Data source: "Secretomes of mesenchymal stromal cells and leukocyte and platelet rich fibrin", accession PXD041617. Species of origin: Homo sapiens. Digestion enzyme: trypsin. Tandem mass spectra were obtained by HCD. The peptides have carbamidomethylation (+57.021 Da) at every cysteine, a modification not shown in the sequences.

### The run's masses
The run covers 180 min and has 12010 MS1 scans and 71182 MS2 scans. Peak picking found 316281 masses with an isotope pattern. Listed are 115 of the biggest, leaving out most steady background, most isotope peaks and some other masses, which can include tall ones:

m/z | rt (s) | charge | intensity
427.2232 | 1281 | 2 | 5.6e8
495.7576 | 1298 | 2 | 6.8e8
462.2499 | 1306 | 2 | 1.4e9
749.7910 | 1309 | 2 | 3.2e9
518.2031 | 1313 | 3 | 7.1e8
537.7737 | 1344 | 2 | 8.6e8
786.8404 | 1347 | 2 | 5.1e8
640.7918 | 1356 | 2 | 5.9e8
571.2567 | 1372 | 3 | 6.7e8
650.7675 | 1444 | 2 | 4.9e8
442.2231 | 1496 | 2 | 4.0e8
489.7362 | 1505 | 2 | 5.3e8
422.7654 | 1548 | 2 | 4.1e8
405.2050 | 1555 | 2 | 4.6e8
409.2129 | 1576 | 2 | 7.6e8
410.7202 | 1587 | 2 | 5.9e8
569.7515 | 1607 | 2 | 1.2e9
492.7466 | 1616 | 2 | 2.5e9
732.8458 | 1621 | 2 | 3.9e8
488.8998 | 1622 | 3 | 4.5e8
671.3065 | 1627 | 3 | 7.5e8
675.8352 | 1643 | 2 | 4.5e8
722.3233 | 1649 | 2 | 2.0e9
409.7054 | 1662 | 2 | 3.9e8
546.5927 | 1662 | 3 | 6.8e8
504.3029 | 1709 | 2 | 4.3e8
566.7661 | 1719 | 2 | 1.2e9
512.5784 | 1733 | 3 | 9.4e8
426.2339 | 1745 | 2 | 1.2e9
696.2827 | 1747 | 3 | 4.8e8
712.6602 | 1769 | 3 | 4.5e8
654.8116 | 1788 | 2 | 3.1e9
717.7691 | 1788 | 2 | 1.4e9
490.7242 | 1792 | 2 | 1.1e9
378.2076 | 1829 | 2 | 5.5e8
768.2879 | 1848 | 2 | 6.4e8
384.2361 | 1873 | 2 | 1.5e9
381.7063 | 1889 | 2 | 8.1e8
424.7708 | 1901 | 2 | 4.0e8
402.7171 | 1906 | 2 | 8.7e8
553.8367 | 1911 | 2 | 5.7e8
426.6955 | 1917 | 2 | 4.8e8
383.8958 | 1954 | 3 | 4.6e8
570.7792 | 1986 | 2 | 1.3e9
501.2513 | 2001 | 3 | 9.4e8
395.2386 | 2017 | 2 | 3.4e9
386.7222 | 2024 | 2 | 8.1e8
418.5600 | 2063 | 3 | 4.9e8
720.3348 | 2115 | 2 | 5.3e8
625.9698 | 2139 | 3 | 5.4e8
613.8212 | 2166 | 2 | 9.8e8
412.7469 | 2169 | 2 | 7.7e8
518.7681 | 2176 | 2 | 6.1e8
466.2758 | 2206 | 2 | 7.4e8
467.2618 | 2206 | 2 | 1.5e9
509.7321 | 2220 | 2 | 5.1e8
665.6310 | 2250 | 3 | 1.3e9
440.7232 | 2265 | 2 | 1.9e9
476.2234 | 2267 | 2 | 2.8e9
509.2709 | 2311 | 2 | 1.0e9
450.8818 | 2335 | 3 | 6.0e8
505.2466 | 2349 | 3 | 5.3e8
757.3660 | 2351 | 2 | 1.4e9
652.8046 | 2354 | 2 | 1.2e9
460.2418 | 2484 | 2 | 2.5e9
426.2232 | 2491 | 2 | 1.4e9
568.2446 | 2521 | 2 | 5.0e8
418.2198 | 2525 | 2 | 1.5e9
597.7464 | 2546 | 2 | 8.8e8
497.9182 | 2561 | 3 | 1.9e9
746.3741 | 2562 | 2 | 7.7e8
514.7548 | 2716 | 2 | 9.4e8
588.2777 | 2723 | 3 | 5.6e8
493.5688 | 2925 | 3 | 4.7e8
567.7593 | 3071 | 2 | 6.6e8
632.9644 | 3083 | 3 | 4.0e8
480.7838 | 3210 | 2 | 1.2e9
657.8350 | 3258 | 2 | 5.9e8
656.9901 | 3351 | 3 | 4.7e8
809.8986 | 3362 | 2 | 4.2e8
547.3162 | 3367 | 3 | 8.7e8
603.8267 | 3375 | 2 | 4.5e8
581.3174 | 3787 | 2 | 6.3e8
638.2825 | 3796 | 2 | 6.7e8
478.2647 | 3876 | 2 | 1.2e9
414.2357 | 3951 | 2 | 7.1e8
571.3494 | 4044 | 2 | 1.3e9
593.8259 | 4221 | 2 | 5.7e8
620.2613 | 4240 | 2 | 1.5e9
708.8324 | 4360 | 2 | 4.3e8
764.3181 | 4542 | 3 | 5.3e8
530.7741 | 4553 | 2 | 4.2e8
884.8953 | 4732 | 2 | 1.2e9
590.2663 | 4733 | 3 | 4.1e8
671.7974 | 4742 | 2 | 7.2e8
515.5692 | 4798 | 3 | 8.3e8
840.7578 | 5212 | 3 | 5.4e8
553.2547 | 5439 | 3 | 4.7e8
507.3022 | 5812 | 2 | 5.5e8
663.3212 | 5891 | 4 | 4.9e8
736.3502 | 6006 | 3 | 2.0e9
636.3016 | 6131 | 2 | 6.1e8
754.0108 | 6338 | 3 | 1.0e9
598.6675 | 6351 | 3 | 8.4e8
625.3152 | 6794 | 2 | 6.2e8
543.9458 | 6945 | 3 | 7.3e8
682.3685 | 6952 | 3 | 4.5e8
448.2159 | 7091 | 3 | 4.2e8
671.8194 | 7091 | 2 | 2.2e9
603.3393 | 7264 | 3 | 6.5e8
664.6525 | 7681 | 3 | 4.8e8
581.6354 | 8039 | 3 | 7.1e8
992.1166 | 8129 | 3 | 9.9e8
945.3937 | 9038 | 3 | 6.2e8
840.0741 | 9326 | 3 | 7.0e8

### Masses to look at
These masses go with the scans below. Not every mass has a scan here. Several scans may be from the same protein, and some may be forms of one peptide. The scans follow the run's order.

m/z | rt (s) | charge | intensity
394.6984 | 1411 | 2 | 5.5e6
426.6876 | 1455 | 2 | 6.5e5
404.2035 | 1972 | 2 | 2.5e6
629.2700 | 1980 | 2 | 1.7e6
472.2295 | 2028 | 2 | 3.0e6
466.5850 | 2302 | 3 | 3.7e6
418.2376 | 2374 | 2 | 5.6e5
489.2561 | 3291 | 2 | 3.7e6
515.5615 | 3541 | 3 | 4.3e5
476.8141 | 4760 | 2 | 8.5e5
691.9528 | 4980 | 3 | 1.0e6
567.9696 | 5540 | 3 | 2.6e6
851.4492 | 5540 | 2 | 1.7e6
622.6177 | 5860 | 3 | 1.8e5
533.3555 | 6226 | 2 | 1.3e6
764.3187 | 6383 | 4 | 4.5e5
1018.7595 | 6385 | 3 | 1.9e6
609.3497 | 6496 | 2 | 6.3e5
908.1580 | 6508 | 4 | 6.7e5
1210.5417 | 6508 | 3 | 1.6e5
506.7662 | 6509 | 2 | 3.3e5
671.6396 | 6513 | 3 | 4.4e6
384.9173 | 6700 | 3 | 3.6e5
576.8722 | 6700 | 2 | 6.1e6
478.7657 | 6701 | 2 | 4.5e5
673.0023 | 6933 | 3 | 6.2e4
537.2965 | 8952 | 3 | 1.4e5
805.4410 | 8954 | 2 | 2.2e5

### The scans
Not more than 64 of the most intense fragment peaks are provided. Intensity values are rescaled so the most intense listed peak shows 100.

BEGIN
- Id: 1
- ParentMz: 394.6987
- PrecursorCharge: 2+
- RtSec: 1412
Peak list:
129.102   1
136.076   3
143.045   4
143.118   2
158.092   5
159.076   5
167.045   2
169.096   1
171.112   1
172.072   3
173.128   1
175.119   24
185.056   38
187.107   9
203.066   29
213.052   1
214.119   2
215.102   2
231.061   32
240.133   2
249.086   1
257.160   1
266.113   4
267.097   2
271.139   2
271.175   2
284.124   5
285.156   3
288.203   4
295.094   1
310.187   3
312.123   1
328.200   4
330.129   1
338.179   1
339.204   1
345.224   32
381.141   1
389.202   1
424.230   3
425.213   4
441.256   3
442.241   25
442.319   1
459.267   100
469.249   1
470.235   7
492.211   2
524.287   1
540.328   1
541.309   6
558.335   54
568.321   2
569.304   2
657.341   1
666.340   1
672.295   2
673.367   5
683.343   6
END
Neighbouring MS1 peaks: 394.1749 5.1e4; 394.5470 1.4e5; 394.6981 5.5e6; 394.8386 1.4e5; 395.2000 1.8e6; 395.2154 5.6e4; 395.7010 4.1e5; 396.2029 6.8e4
Peaks accounted for:
175.119: y(1)
288.203: y(2)
345.224: y(3)
459.267: y(4)
558.335: y(5)
673.367: y(6)
231.061: b(2)
330.129: b(3)
158.092: y(1)-NH3
271.175: y(2)-NH3
328.200: y(3)-NH3
441.256: y(4)-H2O
442.241: y(4)-NH3
541.309: y(5)-NH3
213.052: b(2)-H2O
312.123: b(3)-H2O
203.066: a(2)
143.118: internal GI-CO
171.112: internal GI
172.072: internal NG
187.107: internal DV-CO
214.119: internal VN
215.102: internal DV
271.139: internal VNG
285.156: internal NGI
Proposed peptide: DDVNGIR
P(correct): 99%
Next best: none in contention

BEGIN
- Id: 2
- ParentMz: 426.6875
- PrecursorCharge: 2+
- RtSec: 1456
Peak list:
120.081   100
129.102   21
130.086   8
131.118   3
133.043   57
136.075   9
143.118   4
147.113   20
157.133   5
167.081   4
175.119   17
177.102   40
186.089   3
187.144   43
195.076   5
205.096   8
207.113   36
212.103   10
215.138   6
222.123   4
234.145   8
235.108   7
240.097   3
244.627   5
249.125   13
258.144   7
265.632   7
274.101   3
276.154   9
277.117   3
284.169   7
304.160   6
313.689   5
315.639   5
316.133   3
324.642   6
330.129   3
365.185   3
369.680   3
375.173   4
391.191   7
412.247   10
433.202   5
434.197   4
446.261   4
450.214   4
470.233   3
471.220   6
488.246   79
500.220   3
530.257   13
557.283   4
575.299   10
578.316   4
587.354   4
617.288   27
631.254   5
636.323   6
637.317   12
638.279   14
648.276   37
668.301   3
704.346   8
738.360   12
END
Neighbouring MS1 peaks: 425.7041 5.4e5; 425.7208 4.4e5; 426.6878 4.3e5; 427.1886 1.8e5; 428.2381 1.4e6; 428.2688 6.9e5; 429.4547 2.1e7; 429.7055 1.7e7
Peaks accounted for:
175.119: y(1)
304.160: y(2)
391.191: y(3)
488.246: y(4)
244.627: y(4)++
648.276: y(5)
324.642: y(5)++
205.096: b(2)
470.233: y(4)-H2O
471.220: y(4)-NH3
631.254: y(5)-NH3
315.639: y(5)-H2O++
316.133: y(5)-NH3++
177.102: a(2)
120.081: imm. F
133.043: imm. C(cam)
Proposed peptide: GFCPSER
P(correct): 98%
Next best: none in contention

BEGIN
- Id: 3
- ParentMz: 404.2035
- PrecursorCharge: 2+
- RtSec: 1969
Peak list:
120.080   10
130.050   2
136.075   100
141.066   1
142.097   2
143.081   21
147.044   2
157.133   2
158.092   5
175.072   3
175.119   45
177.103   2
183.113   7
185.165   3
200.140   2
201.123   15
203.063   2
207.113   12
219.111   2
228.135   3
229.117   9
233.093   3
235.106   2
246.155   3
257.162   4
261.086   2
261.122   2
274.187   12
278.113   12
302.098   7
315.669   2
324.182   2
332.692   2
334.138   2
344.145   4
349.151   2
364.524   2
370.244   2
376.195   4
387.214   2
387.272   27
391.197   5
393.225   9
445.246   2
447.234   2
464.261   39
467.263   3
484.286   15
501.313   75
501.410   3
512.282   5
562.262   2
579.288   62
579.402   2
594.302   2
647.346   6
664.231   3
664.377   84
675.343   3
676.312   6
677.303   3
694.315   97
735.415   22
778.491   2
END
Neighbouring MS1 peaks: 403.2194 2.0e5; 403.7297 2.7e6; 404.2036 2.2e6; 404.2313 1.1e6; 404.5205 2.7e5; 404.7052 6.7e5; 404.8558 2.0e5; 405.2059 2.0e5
Peaks accounted for:
175.119: y(1)
246.155: y(2)
393.225: y(3)
464.261: y(4)
579.288: y(5)
694.315: y(6)
229.117: b(2)
344.145: b(3)
158.092: y(1)-NH3
376.195: y(3)-NH3
447.234: y(4)-NH3
201.123: a(2)
302.098: internal DDA
334.138: internal DAF
120.080: imm. F
Proposed peptide: IDDAFAR
P(correct): 99%
Next best: none in contention

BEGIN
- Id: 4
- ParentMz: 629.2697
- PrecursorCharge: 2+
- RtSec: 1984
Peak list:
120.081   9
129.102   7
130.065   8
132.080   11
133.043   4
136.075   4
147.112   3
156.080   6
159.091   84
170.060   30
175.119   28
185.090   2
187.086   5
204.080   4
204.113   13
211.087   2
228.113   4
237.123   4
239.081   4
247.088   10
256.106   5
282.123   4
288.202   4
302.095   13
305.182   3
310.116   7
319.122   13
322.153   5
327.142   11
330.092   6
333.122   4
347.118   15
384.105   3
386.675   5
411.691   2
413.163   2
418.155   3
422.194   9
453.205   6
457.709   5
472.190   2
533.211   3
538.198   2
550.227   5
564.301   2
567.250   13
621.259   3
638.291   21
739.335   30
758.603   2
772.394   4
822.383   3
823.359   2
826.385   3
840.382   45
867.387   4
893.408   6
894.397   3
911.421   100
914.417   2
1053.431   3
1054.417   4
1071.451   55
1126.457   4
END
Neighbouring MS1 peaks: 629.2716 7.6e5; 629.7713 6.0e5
Peaks accounted for:
175.119: y(1)
453.205: y(3)
567.250: y(4)
638.291: y(5)
739.335: y(6)
840.382: y(7)
911.421: y(8)
1071.451: y(9)
347.118: b(2)
418.155: b(3)
550.227: y(4)-NH3
621.259: y(5)-NH3
822.383: y(7)-H2O
823.359: y(7)-NH3
411.691: y(7)-H2O++
893.408: y(8)-H2O
894.397: y(8)-NH3
1053.431: y(9)-H2O
1054.417: y(9)-NH3
319.122: a(2)
333.122: internal CAT
133.043: imm. C(cam)
136.075: imm. Y
159.091: imm. W
Proposed peptide: WCATTANYDR
P(correct): 99%
Next best: none in contention

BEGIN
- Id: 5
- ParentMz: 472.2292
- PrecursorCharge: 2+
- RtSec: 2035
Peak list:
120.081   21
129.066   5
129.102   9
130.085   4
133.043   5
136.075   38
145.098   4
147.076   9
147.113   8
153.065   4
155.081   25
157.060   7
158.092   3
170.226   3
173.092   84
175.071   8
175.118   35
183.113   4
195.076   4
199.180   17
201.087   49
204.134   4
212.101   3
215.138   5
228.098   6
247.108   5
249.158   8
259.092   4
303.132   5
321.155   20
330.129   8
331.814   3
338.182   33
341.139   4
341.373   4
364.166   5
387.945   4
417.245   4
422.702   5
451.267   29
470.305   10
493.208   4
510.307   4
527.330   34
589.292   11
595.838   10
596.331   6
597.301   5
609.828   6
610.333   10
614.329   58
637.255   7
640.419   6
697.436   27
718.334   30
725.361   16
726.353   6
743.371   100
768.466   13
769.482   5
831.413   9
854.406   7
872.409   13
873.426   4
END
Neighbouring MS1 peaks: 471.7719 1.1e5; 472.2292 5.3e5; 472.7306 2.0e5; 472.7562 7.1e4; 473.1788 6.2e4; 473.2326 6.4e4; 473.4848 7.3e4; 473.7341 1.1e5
Peaks accounted for:
175.118: y(1)
338.182: y(2)
451.267: y(3)
614.329: y(4)
743.371: y(5)
872.409: y(6)
201.087: b(2)
330.129: b(3)
158.092: y(1)-NH3
321.155: y(2)-NH3
597.301: y(4)-NH3
725.361: y(5)-H2O
854.406: y(6)-H2O
173.092: a(2)
259.092: internal EE
136.075: imm. Y
Proposed peptide: AEEYLYR
P(correct): 99%
Next best: none in contention

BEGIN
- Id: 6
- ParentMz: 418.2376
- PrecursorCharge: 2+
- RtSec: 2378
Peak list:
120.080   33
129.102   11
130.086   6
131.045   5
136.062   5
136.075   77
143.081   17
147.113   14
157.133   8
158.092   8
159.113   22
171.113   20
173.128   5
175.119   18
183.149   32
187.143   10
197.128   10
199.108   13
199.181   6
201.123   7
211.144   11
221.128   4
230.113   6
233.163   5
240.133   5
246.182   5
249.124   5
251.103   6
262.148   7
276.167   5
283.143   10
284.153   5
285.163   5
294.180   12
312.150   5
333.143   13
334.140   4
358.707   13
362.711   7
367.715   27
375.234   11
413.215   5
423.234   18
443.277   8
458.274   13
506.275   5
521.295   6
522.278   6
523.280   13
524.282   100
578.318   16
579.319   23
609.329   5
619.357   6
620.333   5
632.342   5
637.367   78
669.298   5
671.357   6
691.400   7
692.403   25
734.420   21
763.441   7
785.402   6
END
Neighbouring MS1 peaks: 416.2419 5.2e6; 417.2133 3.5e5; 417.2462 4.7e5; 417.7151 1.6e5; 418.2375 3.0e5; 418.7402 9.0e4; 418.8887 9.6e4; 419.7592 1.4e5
Peaks accounted for:
175.119: y(1)
276.167: y(2)
423.234: y(3)
524.282: y(4)
637.367: y(5)
734.420: y(6)
367.715: y(6)++
199.108: b(2)
158.092: y(1)-NH3
506.275: y(4)-H2O
619.357: y(5)-H2O
358.707: y(6)-H2O++
294.180: b(3)-H2O
171.113: a(2)
183.149: internal PL-CO
211.144: internal PL
221.128: internal TF-CO
249.124: internal TF
120.080: imm. F
Proposed peptide: TPLTFTR
P(correct): 99%
Next best: none in contention

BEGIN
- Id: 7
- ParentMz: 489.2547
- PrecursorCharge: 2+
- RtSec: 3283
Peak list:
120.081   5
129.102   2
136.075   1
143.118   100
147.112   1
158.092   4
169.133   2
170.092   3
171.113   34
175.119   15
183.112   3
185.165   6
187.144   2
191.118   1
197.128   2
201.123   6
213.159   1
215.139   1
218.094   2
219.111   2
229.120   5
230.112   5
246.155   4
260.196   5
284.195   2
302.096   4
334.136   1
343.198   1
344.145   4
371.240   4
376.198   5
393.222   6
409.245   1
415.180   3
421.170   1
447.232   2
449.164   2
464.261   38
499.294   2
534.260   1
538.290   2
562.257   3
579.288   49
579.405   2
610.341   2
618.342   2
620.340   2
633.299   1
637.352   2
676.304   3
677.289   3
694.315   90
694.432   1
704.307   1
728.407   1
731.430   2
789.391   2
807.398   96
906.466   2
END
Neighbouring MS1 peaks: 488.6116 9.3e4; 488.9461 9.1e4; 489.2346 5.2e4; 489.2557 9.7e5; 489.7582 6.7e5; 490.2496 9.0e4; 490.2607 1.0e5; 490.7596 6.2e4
Relative to scan 3, the neutral mass is about 170.10 Da heavier. Shared peaks include that scan's y(1), y(2), y(3), y(4), y(5) and y(6).
Peaks accounted for:
175.119: y(1)
246.155: y(2)
393.222: y(3)
464.261: y(4)
579.288: y(5)
694.315: y(6)
807.398: y(7)
906.466: y(8)
171.113: b(2)
284.195: b(3)
158.092: y(1)-NH3
376.198: y(3)-NH3
447.232: y(4)-NH3
562.257: y(5)-NH3
676.304: y(6)-H2O
677.289: y(6)-NH3
789.391: y(7)-H2O
143.118: a(2)
185.165: internal VI-CO
191.118: internal AF-CO
213.159: internal VI
219.111: internal AF
302.096: internal DDA
344.145: internal IDD
415.180: internal IDDA
449.164: internal DDAF
120.081: imm. F
Proposed peptide: AVIDDAFAR
P(correct): 99%
Next best: none in contention

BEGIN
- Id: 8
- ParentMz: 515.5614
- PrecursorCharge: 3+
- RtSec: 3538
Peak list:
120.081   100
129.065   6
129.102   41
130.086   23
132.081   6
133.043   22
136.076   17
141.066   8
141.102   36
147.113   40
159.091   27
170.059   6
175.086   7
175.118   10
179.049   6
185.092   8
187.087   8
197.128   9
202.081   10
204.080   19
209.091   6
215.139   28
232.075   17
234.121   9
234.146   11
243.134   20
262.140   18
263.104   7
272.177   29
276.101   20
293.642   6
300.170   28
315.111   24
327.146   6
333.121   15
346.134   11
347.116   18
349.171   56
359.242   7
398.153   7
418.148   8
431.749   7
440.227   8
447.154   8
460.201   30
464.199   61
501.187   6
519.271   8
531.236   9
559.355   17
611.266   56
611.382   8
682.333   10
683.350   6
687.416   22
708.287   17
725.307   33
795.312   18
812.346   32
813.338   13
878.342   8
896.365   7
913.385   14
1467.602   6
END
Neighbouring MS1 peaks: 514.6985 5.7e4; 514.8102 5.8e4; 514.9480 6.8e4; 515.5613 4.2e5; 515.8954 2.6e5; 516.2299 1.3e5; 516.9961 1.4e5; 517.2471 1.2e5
Peaks accounted for:
147.113: y(1)
262.140: y(2)
349.171: y(3)
175.086: y(3)++
464.199: y(4)
611.266: y(5)
725.307: y(6)
812.346: y(7)
913.385: y(8)
300.170: b(2)
460.201: b(3)
531.236: b(4)
129.102: y(1)-H2O
130.086: y(1)-NH3
708.287: y(6)-NH3
795.312: y(7)-NH3
896.365: y(8)-NH3
272.177: a(2)
202.081: internal SN
204.080: internal CA-CO
232.075: internal CA
263.104: internal FD
315.111: internal CAT-H2O
333.121: internal CAT
347.116: internal WC
120.081: imm. F
133.043: imm. C(cam)
159.091: imm. W
Proposed peptide: LWCATTSNFDSDK
P(correct): 99%
Next best: none in contention

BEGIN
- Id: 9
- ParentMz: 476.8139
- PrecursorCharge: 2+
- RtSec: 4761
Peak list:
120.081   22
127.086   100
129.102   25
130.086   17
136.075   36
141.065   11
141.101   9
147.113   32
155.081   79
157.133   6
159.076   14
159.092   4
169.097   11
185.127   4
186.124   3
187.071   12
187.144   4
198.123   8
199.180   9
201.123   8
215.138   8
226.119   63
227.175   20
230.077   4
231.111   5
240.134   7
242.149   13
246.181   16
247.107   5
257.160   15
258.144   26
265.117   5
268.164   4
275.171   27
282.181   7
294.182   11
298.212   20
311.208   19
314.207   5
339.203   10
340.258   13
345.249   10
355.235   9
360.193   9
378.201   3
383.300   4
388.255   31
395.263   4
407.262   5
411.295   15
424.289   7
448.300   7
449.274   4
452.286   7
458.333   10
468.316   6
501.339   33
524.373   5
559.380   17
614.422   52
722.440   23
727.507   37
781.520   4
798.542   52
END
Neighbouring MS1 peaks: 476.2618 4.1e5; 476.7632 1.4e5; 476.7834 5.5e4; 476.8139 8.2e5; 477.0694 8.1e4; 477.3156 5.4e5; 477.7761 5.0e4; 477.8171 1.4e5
Peaks accounted for:
147.113: y(1)
275.171: y(2)
388.255: y(3)
501.339: y(4)
614.422: y(5)
727.507: y(6)
798.542: y(7)
448.300: y(8)++
155.081: b(2)
226.119: b(3)
339.203: b(4)
452.286: b(5)
129.102: y(1)-H2O
130.086: y(1)-NH3
257.160: y(2)-H2O
258.144: y(2)-NH3
781.520: y(7)-NH3
127.086: a(2)
198.123: a(3)
311.208: a(4)
424.289: a(5)
141.101: internal PA-CO
157.133: internal AL-CO
169.097: internal PA
185.127: internal AL
199.180: internal LL-CO
227.175: internal LL
242.149: internal LQ
282.181: internal PAL
298.212: internal ALL
340.258: internal LLL
355.235: internal LLQ
395.263: internal PALL
411.295: internal ALLL
468.316: internal LLLQ
Proposed peptide: GPALLLLQK
P(correct): 99%
Next best: none in contention

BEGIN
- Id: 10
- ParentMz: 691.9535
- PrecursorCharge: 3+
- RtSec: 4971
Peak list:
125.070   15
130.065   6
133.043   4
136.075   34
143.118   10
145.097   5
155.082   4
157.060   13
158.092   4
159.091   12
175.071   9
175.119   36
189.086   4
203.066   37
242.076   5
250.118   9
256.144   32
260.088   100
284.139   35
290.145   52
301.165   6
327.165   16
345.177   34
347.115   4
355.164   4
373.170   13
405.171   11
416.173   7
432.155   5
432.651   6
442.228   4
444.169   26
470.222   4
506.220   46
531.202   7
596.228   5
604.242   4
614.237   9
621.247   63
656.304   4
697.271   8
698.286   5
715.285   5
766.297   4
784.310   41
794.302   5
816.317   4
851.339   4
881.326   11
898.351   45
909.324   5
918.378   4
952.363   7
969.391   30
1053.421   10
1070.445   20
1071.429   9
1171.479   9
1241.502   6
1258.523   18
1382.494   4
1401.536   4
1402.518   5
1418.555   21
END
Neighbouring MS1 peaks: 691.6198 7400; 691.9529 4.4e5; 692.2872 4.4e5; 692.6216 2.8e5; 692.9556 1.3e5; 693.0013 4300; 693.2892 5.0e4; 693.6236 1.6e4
Peaks accounted for:
175.119: y(1)
290.145: y(2)
405.171: y(3)
506.220: y(4)
621.247: y(5)
784.310: y(6)
898.351: y(7)
969.391: y(8)
1070.445: y(9)
1171.479: y(10)
1258.523: y(11)
1418.555: y(12)
851.339: y(14)++
203.066: b(2)
260.088: b(3)
373.170: b(4)
470.222: b(5)
656.304: b(6)
158.092: y(1)-NH3
766.297: y(6)-H2O
881.326: y(7)-NH3
952.363: y(8)-NH3
1053.421: y(9)-NH3
1241.502: y(11)-NH3
1401.536: y(12)-NH3
794.302: y(13)-NH3++
242.076: b(3)-H2O
355.164: b(4)-H2O
175.071: a(2)
345.177: a(4)
442.228: a(5)
189.086: internal ST
256.144: internal PW-CO
284.139: internal PW
347.115: internal WC
444.169: internal PWC
531.202: internal PWCS
133.043: imm. C(cam)
136.075: imm. Y
159.091: imm. W
Proposed peptide: SDGLPWCSTTANYDTDDR
P(correct): 99%
Next best: none in contention

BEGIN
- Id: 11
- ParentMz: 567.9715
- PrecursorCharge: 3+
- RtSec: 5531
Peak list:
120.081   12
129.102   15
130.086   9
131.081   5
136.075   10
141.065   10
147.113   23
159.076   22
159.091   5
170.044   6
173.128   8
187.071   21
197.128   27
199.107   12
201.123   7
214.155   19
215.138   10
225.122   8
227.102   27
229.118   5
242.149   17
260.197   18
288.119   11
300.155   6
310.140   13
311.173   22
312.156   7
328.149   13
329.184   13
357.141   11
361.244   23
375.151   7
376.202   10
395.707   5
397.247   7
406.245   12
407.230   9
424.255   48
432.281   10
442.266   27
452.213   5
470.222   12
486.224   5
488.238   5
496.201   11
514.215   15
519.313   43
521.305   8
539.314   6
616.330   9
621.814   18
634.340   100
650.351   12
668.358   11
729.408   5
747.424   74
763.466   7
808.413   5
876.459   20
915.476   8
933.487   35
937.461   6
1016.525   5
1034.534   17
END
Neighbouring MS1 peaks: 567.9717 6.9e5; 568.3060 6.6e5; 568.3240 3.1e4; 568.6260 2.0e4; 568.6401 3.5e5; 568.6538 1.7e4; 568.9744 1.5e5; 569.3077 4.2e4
Peaks accounted for:
147.113: y(1)
260.197: y(2)
361.244: y(3)
432.281: y(4)
519.313: y(5)
634.340: y(6)
747.424: y(7)
876.459: y(8)
933.487: y(9)
1034.534: y(10)
242.149: b(2)
329.184: b(3)
442.266: b(4)
539.314: b(5)
668.358: b(6)
129.102: y(1)-H2O
130.086: y(1)-NH3
616.330: y(6)-H2O
729.408: y(7)-H2O
915.476: y(9)-H2O
1016.525: y(10)-H2O
621.814: y(12)-H2O++
225.122: b(2)-NH3
311.173: b(3)-H2O
312.156: b(3)-NH3
424.255: b(4)-H2O
521.305: b(5)-H2O
650.351: b(6)-H2O
808.413: b(8)-H2O
937.461: b(9)-H2O
214.155: a(2)
131.081: internal TG-CO
141.065: internal TG-H2O
159.076: internal TG
173.128: internal LS-CO
187.071: internal GE
197.128: internal TL-H2O
199.107: internal PE-CO
201.123: internal LS
215.138: internal TL
227.102: internal PE
229.118: internal LD
288.119: internal ETG
300.155: internal GEL
310.140: internal PET-H2O
328.149: internal PET
375.151: internal DSAT
514.215: internal PETGE
Proposed peptide: QLSLPETGELDSATLK
P(correct): 99%
Next best: none in contention

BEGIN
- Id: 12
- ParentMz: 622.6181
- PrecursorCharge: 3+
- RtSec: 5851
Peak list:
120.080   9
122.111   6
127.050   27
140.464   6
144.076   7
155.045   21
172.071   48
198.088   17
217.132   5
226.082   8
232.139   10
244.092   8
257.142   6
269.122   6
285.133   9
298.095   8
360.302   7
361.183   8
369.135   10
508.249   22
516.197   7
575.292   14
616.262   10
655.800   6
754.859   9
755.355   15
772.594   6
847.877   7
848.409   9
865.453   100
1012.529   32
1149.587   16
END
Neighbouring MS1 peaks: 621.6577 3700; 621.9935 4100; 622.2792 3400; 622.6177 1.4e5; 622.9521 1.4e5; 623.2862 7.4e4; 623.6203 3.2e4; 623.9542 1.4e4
Peaks accounted for:
232.139: y(2)
361.183: y(3)
508.249: y(4)
865.453: y(7)
1012.529: y(8)
1149.587: y(9)
575.292: y(9)++
754.859: y(13)++
847.877: y(15)++
172.071: b(2)
155.045: b(2)-NH3
226.082: b(3)-NH3
144.076: a(2)
244.092: internal ADG
285.133: internal HF
298.095: internal CH
369.135: internal ACH
516.197: internal ACHF
120.080: imm. F
755.355: y(13)++ isotope
Proposed peptide: GNADGAACHFPFIFEGR
P(correct): 99%
Next best: none in contention

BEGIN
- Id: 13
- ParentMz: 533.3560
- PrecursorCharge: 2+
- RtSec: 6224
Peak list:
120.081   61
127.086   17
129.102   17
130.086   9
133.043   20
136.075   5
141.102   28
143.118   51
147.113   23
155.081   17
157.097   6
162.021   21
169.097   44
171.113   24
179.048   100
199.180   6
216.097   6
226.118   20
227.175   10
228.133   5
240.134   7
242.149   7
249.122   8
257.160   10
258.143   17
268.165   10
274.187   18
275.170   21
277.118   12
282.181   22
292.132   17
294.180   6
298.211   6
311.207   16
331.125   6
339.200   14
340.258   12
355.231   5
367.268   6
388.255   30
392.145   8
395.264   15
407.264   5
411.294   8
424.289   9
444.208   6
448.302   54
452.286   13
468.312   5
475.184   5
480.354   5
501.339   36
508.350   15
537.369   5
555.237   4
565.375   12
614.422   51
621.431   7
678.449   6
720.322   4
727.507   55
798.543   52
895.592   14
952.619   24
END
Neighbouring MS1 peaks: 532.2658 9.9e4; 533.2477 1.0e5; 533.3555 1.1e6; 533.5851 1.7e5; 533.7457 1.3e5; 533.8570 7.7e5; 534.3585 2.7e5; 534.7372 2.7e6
Against scan 9, this peptide measures about 113.08 Da heavier. The peaks in common include that scan's y(1), y(2), y(3), y(4), y(5), y(6), y(7) and y(8)++. Shifted by that mass: that scan's b(2) to 268.165 (b(3) here), b(3) to 339.200 (b(4) here), b(4) to 452.286 (b(5) here), b(5) to 565.375 (b(6) here).
Peaks accounted for:
147.113: y(1)
275.170: y(2)
388.255: y(3)
501.339: y(4)
614.422: y(5)
727.507: y(6)
798.543: y(7)
895.592: y(8)
448.302: y(8)++
952.619: y(9)
171.113: b(2)
268.165: b(3)
339.200: b(4)
452.286: b(5)
565.375: b(6)
678.449: b(7)
129.102: y(1)-H2O
130.086: y(1)-NH3
257.160: y(2)-H2O
258.143: y(2)-NH3
143.118: a(2)
311.207: a(4)
424.289: a(5)
127.086: internal GP-CO
141.102: internal PA-CO
155.081: internal GP
169.097: internal PA
199.180: internal LL-CO
226.118: internal GPA
227.175: internal LL
242.149: internal LQ
282.181: internal PAL
298.211: internal ALL
340.258: internal LLL
355.231: internal LLQ
395.264: internal PALL
411.294: internal ALLL
508.350: internal PALLL
621.431: internal PALLLL
Proposed peptide: LGPALLLLQK
P(correct): 99%
Next best: none in contention

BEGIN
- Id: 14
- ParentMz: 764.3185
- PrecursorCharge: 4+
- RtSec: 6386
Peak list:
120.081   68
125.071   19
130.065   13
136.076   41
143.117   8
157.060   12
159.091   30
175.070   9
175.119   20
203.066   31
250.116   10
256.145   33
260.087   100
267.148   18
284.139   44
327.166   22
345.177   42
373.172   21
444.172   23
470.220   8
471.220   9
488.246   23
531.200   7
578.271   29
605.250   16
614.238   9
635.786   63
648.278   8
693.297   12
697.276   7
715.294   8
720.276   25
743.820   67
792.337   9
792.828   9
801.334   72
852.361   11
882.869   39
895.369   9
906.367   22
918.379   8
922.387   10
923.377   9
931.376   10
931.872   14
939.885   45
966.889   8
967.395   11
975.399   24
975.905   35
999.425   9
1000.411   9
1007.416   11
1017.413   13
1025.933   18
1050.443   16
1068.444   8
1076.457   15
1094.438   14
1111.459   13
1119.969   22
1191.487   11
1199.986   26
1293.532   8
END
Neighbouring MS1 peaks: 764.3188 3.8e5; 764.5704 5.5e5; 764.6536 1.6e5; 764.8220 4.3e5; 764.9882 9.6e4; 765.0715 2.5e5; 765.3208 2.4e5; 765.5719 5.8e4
Against scan 10, the neutral mass is about 980.41 Da heavier. Shared peaks include scan 10's b(2), b(3), b(4), b(5) and y(1).
Peaks accounted for:
175.119: y(1)
488.246: y(4)
648.278: y(5)
852.361: y(7)
999.425: y(8)
578.271: y(9)++
635.786: y(10)++
693.297: y(11)++
743.820: y(12)++
801.334: y(13)++
882.869: y(14)++
939.885: y(15)++
975.399: y(16)++
1025.933: y(17)++
1076.457: y(18)++
1119.969: y(19)++
1199.986: y(20)++
203.066: b(2)
260.087: b(3)
373.172: b(4)
470.220: b(5)
471.220: y(4)-NH3
792.337: y(13)-H2O++
792.828: y(13)-NH3++
931.376: y(15)-NH3++
966.889: y(16)-NH3++
1017.413: y(17)-NH3++
1111.459: y(19)-NH3++
1191.487: y(20)-NH3++
175.070: a(2)
345.177: a(4)
256.145: internal PW-CO
284.139: internal PW
444.172: internal PWC
531.200: internal PWCS
120.081: imm. F
136.076: imm. Y
159.091: imm. W
931.872: y(15)-NH3++ isotope
967.395: y(16)-NH3++ isotope
975.905: y(16)++ isotope
Proposed peptide: SDGLPWCSTTANYDTDDRFGFCPSER
P(correct): 99%
Next best: none in contention
Looks chimeric with: FFTSHNGMQFSTWDNDNDK/3 at m/z 764.32, with y(5) 605.250, y(6) 720.276, b(8) 922.387, b(9) 1050.443, y(9) 1094.438

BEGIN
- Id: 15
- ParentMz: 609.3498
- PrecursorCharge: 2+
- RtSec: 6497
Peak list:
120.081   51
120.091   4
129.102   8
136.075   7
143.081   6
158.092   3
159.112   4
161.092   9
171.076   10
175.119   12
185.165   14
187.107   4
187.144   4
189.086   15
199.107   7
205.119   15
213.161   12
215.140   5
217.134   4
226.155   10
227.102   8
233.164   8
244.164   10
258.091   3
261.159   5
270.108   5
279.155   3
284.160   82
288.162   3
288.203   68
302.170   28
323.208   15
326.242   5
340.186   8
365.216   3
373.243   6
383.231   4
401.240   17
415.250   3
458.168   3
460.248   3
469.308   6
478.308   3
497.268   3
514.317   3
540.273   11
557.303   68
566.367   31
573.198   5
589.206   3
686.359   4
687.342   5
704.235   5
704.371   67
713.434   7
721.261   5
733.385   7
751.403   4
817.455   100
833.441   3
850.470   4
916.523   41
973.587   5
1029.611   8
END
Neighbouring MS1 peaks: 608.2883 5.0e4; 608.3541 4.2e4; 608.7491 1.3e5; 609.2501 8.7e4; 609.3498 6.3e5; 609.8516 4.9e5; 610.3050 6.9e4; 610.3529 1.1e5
Peaks accounted for:
175.119: y(1)
288.203: y(2)
460.248: y(4)
557.303: y(5)
279.155: y(5)++
704.371: y(6)
817.455: y(7)
916.523: y(8)
1029.611: y(9)
189.086: b(2)
302.170: b(3)
401.240: b(4)
514.317: b(5)
158.092: y(1)-NH3
540.273: y(5)-NH3
686.359: y(6)-H2O
687.342: y(6)-NH3
171.076: b(2)-H2O
284.160: b(3)-H2O
383.231: b(4)-H2O
161.092: a(2)
373.243: a(4)
185.165: internal LV-CO
187.144: internal TL-CO
213.161: internal LV
215.140: internal TL
233.164: internal LF-CO
261.159: internal LF
270.108: internal PGD
326.242: internal LVL
120.081: imm. F
Proposed peptide: STLVLFPGDLR
P(correct): 99%
Next best: none in contention

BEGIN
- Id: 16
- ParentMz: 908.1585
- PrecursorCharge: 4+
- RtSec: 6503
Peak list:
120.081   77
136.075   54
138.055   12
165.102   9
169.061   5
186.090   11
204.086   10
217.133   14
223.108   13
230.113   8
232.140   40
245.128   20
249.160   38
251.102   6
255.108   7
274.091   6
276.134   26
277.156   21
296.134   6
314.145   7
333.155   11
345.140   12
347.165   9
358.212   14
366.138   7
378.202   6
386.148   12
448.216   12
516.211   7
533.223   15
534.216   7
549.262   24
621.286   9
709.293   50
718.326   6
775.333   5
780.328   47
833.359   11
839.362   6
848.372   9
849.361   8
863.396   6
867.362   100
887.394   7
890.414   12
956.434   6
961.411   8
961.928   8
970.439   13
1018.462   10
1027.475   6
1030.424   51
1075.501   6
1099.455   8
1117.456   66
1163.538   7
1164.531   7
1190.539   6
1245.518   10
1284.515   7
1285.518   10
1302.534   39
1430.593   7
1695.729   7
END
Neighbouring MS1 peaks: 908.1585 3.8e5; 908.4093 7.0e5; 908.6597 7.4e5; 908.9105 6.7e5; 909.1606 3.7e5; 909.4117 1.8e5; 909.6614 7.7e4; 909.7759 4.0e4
Peaks accounted for:
232.140: y(2)
347.165: y(3)
448.216: y(4)
549.262: y(5)
709.293: y(6)
780.328: y(7)
867.362: y(8)
1030.424: y(9)
1117.456: y(10)
1245.518: y(11)
1302.534: y(12)
1430.593: y(13)
277.156: b(2)
378.202: b(3)
621.286: b(5)
863.396: b(8)
1163.538: b(11)
1695.729: b(15)
848.372: b(15)++
970.439: b(17)++
1164.531: b(20)++
849.361: y(8)-H2O
1099.455: y(10)-H2O
1284.515: y(12)-H2O
1285.518: y(12)-NH3
775.333: b(7)-NH3
839.362: b(15)-H2O++
961.928: b(17)-NH3++
1018.462: b(18)-NH3++
249.160: a(2)
217.133: internal FP-CO
223.108: internal SY-CO
230.113: internal TQ
245.128: internal FP
251.102: internal SY
276.134: internal QF
314.145: internal QGQ
333.155: internal FQG
345.140: internal TQD
358.212: internal PFI
386.148: internal PCQ
120.081: imm. F
136.075: imm. Y
Proposed peptide: LYTQDGNADGKPCQFPFIFQGQSYSACTTDGR
P(correct): 99%
Next best: none in contention

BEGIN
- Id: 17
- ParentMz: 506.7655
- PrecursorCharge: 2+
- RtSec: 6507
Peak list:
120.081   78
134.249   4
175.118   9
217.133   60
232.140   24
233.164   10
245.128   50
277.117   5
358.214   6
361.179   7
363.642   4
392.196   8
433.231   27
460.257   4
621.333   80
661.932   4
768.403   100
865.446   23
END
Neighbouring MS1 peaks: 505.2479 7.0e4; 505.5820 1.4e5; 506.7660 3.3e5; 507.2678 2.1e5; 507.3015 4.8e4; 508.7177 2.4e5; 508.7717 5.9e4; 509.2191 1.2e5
Against scan 12, the neutral mass is about 853.32 Da lighter. The peaks in common include scan 12's y(2), y(3) and y(7).
Peaks accounted for:
175.118: y(1)
232.140: y(2)
361.179: y(3)
621.333: y(5)
768.403: y(6)
865.446: y(7)
433.231: y(7)++
245.128: b(2)
392.196: b(3)
217.133: a(2)
277.117: internal FE
358.214: internal PFI
120.081: imm. F
Proposed peptide: FPFIFEGR
P(correct): 99%
Next best: none in contention

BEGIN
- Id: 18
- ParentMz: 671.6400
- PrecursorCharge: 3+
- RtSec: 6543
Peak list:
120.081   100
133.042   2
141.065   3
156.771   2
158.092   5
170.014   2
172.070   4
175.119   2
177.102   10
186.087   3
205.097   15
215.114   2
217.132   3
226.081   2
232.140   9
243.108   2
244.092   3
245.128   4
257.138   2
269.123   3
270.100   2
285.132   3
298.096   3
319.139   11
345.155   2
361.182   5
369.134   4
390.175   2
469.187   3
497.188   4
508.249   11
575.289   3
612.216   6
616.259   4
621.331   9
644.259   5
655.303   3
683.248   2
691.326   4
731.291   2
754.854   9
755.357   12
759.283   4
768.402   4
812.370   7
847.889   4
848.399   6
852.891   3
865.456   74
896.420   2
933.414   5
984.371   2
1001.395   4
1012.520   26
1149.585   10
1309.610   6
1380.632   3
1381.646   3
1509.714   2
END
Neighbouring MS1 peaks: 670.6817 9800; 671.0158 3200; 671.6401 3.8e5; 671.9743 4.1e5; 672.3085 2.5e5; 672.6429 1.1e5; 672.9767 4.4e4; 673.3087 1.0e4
Relative to scan 12, this peptide measures about 147.07 Da heavier. Recurring here: that scan's y(3), y(4), y(7), y(8), y(9), y(9)++, y(13)++ and y(15)++. Shifted by that mass: scan 12's b(2) to 319.139 (b(3) here).
Peaks accounted for:
175.119: y(1)
232.140: y(2)
361.182: y(3)
508.249: y(4)
621.331: y(5)
768.402: y(6)
865.456: y(7)
1012.520: y(8)
1149.585: y(9)
575.289: y(9)++
1309.610: y(10)
655.303: y(10)++
1380.632: y(11)
754.854: y(13)++
812.370: y(14)++
847.889: y(15)++
933.414: y(17)++
205.097: b(2)
319.139: b(3)
390.175: b(4)
1001.395: b(10)
158.092: y(1)-NH3
215.114: y(2)-NH3
984.371: b(10)-NH3
177.102: a(2)
172.070: internal GN
186.087: internal NA
217.132: internal FP-CO
243.108: internal GNA
244.092: internal ADG
245.128: internal FP
257.138: internal HF-CO
270.100: internal CH-CO
285.132: internal HF
298.096: internal CH
369.134: internal ACH
120.081: imm. F
133.042: imm. C(cam)
755.357: y(13)++ isotope
1381.646: y(11) isotope
Proposed peptide: FGNADGAACHFPFIFEGR
P(correct): 99%
Next best: none in contention

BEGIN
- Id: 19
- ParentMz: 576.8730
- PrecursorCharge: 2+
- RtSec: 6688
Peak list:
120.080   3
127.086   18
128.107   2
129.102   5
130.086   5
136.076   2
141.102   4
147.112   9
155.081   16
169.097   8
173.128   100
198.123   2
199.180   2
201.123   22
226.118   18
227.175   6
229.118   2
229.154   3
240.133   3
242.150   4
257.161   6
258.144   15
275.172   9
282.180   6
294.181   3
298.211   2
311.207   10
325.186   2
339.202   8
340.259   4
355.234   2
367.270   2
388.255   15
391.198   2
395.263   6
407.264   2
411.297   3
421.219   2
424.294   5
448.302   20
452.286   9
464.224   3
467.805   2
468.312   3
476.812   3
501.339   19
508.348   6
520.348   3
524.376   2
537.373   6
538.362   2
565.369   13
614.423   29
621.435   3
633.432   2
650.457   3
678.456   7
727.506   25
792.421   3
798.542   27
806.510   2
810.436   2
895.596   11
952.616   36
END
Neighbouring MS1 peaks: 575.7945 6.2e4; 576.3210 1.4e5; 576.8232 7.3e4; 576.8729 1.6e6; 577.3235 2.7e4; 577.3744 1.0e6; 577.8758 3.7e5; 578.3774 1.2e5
Compared with scan 13, this peptide measures about 87.03 Da heavier. Shared peaks include that scan's y(3), y(4), y(5), y(6), y(7), y(8), y(8)++ and y(9). Shifted by that mass: that scan's b(2) to 258.144 (b(3) here).
Peaks accounted for:
147.112: y(1)
275.172: y(2)
388.255: y(3)
501.339: y(4)
614.423: y(5)
727.506: y(6)
798.542: y(7)
895.596: y(8)
448.302: y(8)++
952.616: y(9)
476.812: y(9)++
201.123: b(2)
258.144: b(3)
129.102: y(1)-H2O
130.086: y(1)-NH3
257.161: y(2)-H2O
240.133: b(3)-H2O
173.128: a(2)
127.086: internal GP-CO
141.102: internal PA-CO
155.081: internal GP
169.097: internal PA
199.180: internal LL-CO
226.118: internal GPA
227.175: internal LL
242.150: internal LQ
282.180: internal PAL
298.211: internal ALL
339.202: internal LGPA
340.259: internal LLL
355.234: internal LLQ
395.263: internal PALL
411.297: internal ALLL
508.348: internal PALLL
621.435: internal PALLLL
Proposed peptide: SLGPALLLLQK
P(correct): 99%
Next best: none in contention

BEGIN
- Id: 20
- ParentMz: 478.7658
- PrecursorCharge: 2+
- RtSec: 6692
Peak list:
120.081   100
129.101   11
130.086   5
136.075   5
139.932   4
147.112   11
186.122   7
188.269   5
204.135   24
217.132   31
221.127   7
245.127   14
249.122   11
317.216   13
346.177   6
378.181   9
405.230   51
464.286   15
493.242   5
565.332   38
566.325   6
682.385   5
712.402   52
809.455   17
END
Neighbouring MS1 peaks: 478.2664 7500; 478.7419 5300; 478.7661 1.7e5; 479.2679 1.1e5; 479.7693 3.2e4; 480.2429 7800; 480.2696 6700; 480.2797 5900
Peaks accounted for:
147.112: y(1)
204.135: y(2)
317.216: y(3)
464.286: y(4)
565.332: y(5)
712.402: y(6)
809.455: y(7)
405.230: y(7)++
245.127: b(2)
493.242: b(4)
129.101: y(1)-H2O
130.086: y(1)-NH3
186.122: y(2)-H2O
217.132: a(2)
221.127: internal FT-CO
249.122: internal FT
346.177: internal PFT
120.081: imm. F
Proposed peptide: FPFTFLGK
P(correct): 99%
Next best: none in contention

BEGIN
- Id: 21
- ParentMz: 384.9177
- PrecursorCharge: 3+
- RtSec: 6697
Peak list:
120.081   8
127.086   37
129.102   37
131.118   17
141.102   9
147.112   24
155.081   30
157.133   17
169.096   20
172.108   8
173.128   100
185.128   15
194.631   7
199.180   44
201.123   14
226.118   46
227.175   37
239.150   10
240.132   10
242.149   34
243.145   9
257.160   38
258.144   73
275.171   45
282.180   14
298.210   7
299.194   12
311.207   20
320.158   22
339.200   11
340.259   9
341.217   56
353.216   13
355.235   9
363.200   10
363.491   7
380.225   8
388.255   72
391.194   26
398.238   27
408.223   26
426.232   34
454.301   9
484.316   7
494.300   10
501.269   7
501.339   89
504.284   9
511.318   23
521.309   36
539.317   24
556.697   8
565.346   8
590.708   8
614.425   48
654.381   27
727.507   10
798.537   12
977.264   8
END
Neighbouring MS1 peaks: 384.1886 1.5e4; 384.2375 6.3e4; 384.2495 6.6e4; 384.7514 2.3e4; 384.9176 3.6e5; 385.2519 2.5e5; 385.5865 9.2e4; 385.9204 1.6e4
The same neutral mass as scan 19, at another charge and at about the same time. Shared peaks include scan 19's b(3), y(1), y(2), y(3), y(4), y(5), y(6) and y(7).
Peaks accounted for:
147.112: y(1)
275.171: y(2)
388.255: y(3)
194.631: y(3)++
501.339: y(4)
614.425: y(5)
727.507: y(6)
798.537: y(7)
201.123: b(2)
258.144: b(3)
426.232: b(5)
539.317: b(6)
129.102: y(1)-H2O
257.160: y(2)-H2O
484.316: y(4)-NH3
240.132: b(3)-H2O
408.223: b(5)-H2O
521.309: b(6)-H2O
173.128: a(2)
398.238: a(5)
127.086: internal GP-CO
141.102: internal PA-CO
155.081: internal GP
157.133: internal AL-CO
169.096: internal PA
185.128: internal AL
199.180: internal LL-CO
226.118: internal GPA
227.175: internal LL
242.149: internal LQ
282.180: internal PAL
298.210: internal ALL
339.200: internal LGPA
340.259: internal LLL
355.235: internal LLQ
Proposed peptide: SLGPALLLLQK
P(correct): 99%
Next best: none in contention

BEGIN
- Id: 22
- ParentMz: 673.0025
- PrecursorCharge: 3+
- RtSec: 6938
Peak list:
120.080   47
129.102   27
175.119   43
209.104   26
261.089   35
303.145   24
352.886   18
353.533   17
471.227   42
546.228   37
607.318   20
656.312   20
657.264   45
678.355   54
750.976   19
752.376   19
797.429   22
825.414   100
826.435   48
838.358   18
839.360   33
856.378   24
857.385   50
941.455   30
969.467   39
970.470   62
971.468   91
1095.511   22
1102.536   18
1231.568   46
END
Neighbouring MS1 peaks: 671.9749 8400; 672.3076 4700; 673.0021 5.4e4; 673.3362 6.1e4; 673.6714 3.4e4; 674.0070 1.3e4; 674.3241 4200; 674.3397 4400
Peaks accounted for:
303.145: y(2)
546.228: y(5)
941.455: y(9)
471.227: y(9)++
1095.511: y(11)
607.318: b(6)
678.355: b(7)
825.414: b(8)
657.264: y(6)-NH3
797.429: a(8)
120.080: imm. F
Proposed peptide: DGLLAHAFPPGPGIQGDAHF
P(correct): 90%
Next best: none in contention

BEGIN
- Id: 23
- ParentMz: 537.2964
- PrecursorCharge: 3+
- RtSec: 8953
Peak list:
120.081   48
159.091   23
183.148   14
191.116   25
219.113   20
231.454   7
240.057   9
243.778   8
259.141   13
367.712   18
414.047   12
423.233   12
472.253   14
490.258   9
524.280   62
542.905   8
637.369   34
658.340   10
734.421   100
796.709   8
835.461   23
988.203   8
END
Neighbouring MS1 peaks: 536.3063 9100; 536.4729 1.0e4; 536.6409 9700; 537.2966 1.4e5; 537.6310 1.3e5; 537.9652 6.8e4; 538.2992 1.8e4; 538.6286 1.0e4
Against scan 6, the neutral mass is about 774.41 Da heavier. Recurring here: scan 6's y(3), y(4), y(5), y(6) and y(6)++.
Peaks accounted for:
423.233: y(3)
524.280: y(4)
637.369: y(5)
734.421: y(6)
367.712: y(6)++
835.461: y(7)
219.113: b(2)
259.141: y(2)-NH3
658.340: b(6)-H2O
191.116: a(2)
120.081: imm. F
159.091: imm. W
Proposed peptide: FALWSAVTPLTFTR
P(correct): 90%
Next best: none in contention

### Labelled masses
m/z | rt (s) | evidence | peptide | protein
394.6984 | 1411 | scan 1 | DDVNGIR | MMP9
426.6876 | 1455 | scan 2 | GFCPSER | MMP9
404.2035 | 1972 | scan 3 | IDDAFAR | MMP9
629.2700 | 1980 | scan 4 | WCATTANYDR | MMP9
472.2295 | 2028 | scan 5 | AEEYLYR | MMP9
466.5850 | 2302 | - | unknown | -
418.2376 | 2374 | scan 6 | TPLTFTR | MMP9
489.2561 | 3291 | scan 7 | AVIDDAFAR | MMP9
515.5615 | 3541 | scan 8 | LWCATTSNFDSDK | MMP9
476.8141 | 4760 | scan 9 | GPALLLLQK | MMP9
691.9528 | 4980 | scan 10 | SDGLPWCSTTANYDTDDR | MMP9
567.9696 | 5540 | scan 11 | QLSLPETGELDSATLK | MMP9
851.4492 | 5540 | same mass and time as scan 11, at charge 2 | QLSLPETGELDSATLK | MMP9
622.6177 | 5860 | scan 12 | GNADGAACHFPFIFEGR | MMP9
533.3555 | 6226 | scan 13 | LGPALLLLQK | MMP9
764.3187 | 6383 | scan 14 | SDGLPWCSTTANYDTDDRFGFCPSER | MMP9
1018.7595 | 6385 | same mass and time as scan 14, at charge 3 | SDGLPWCSTTANYDTDDRFGFCPSER | MMP9
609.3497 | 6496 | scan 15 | STLVLFPGDLR | MMP9
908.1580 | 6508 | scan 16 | LYTQDGNADGKPCQFPFIFQGQSYSACTTDGR | MMP9
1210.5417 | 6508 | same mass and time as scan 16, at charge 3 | LYTQDGNADGKPCQFPFIFQGQSYSACTTDGR | MMP9
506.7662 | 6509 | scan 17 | FPFIFEGR | MMP9
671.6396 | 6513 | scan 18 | FGNADGAACHFPFIFEGR | MMP9
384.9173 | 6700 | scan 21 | SLGPALLLLQK | MMP9
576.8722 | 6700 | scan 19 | SLGPALLLLQK | MMP9
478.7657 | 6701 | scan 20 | FPFTFLGK | MMP9
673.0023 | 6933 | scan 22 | DGLLAHAFPPGPGIQGDAHF | MMP9
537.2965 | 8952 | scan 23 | FALWSAVTPLTFTR | MMP9
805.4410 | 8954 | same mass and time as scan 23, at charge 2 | FALWSAVTPLTFTR | MMP9

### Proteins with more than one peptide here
- Scans 1, 2, 3, 4, 5, 6, 7, 8, 9, 10, 11, 12, 13, 14, 15, 16, 17, 18, 19, 20, 21, 22 and 23: 22 peptides of Matrix metalloproteinase-9 (MMP9, P14780). These scans cover residues 26-36, 45-51, 66-92, 135-143, 145-158, 185-204, 222-239, 250-307, 313-322, 349-356, 371-383 and 434-440 of its 707 residues.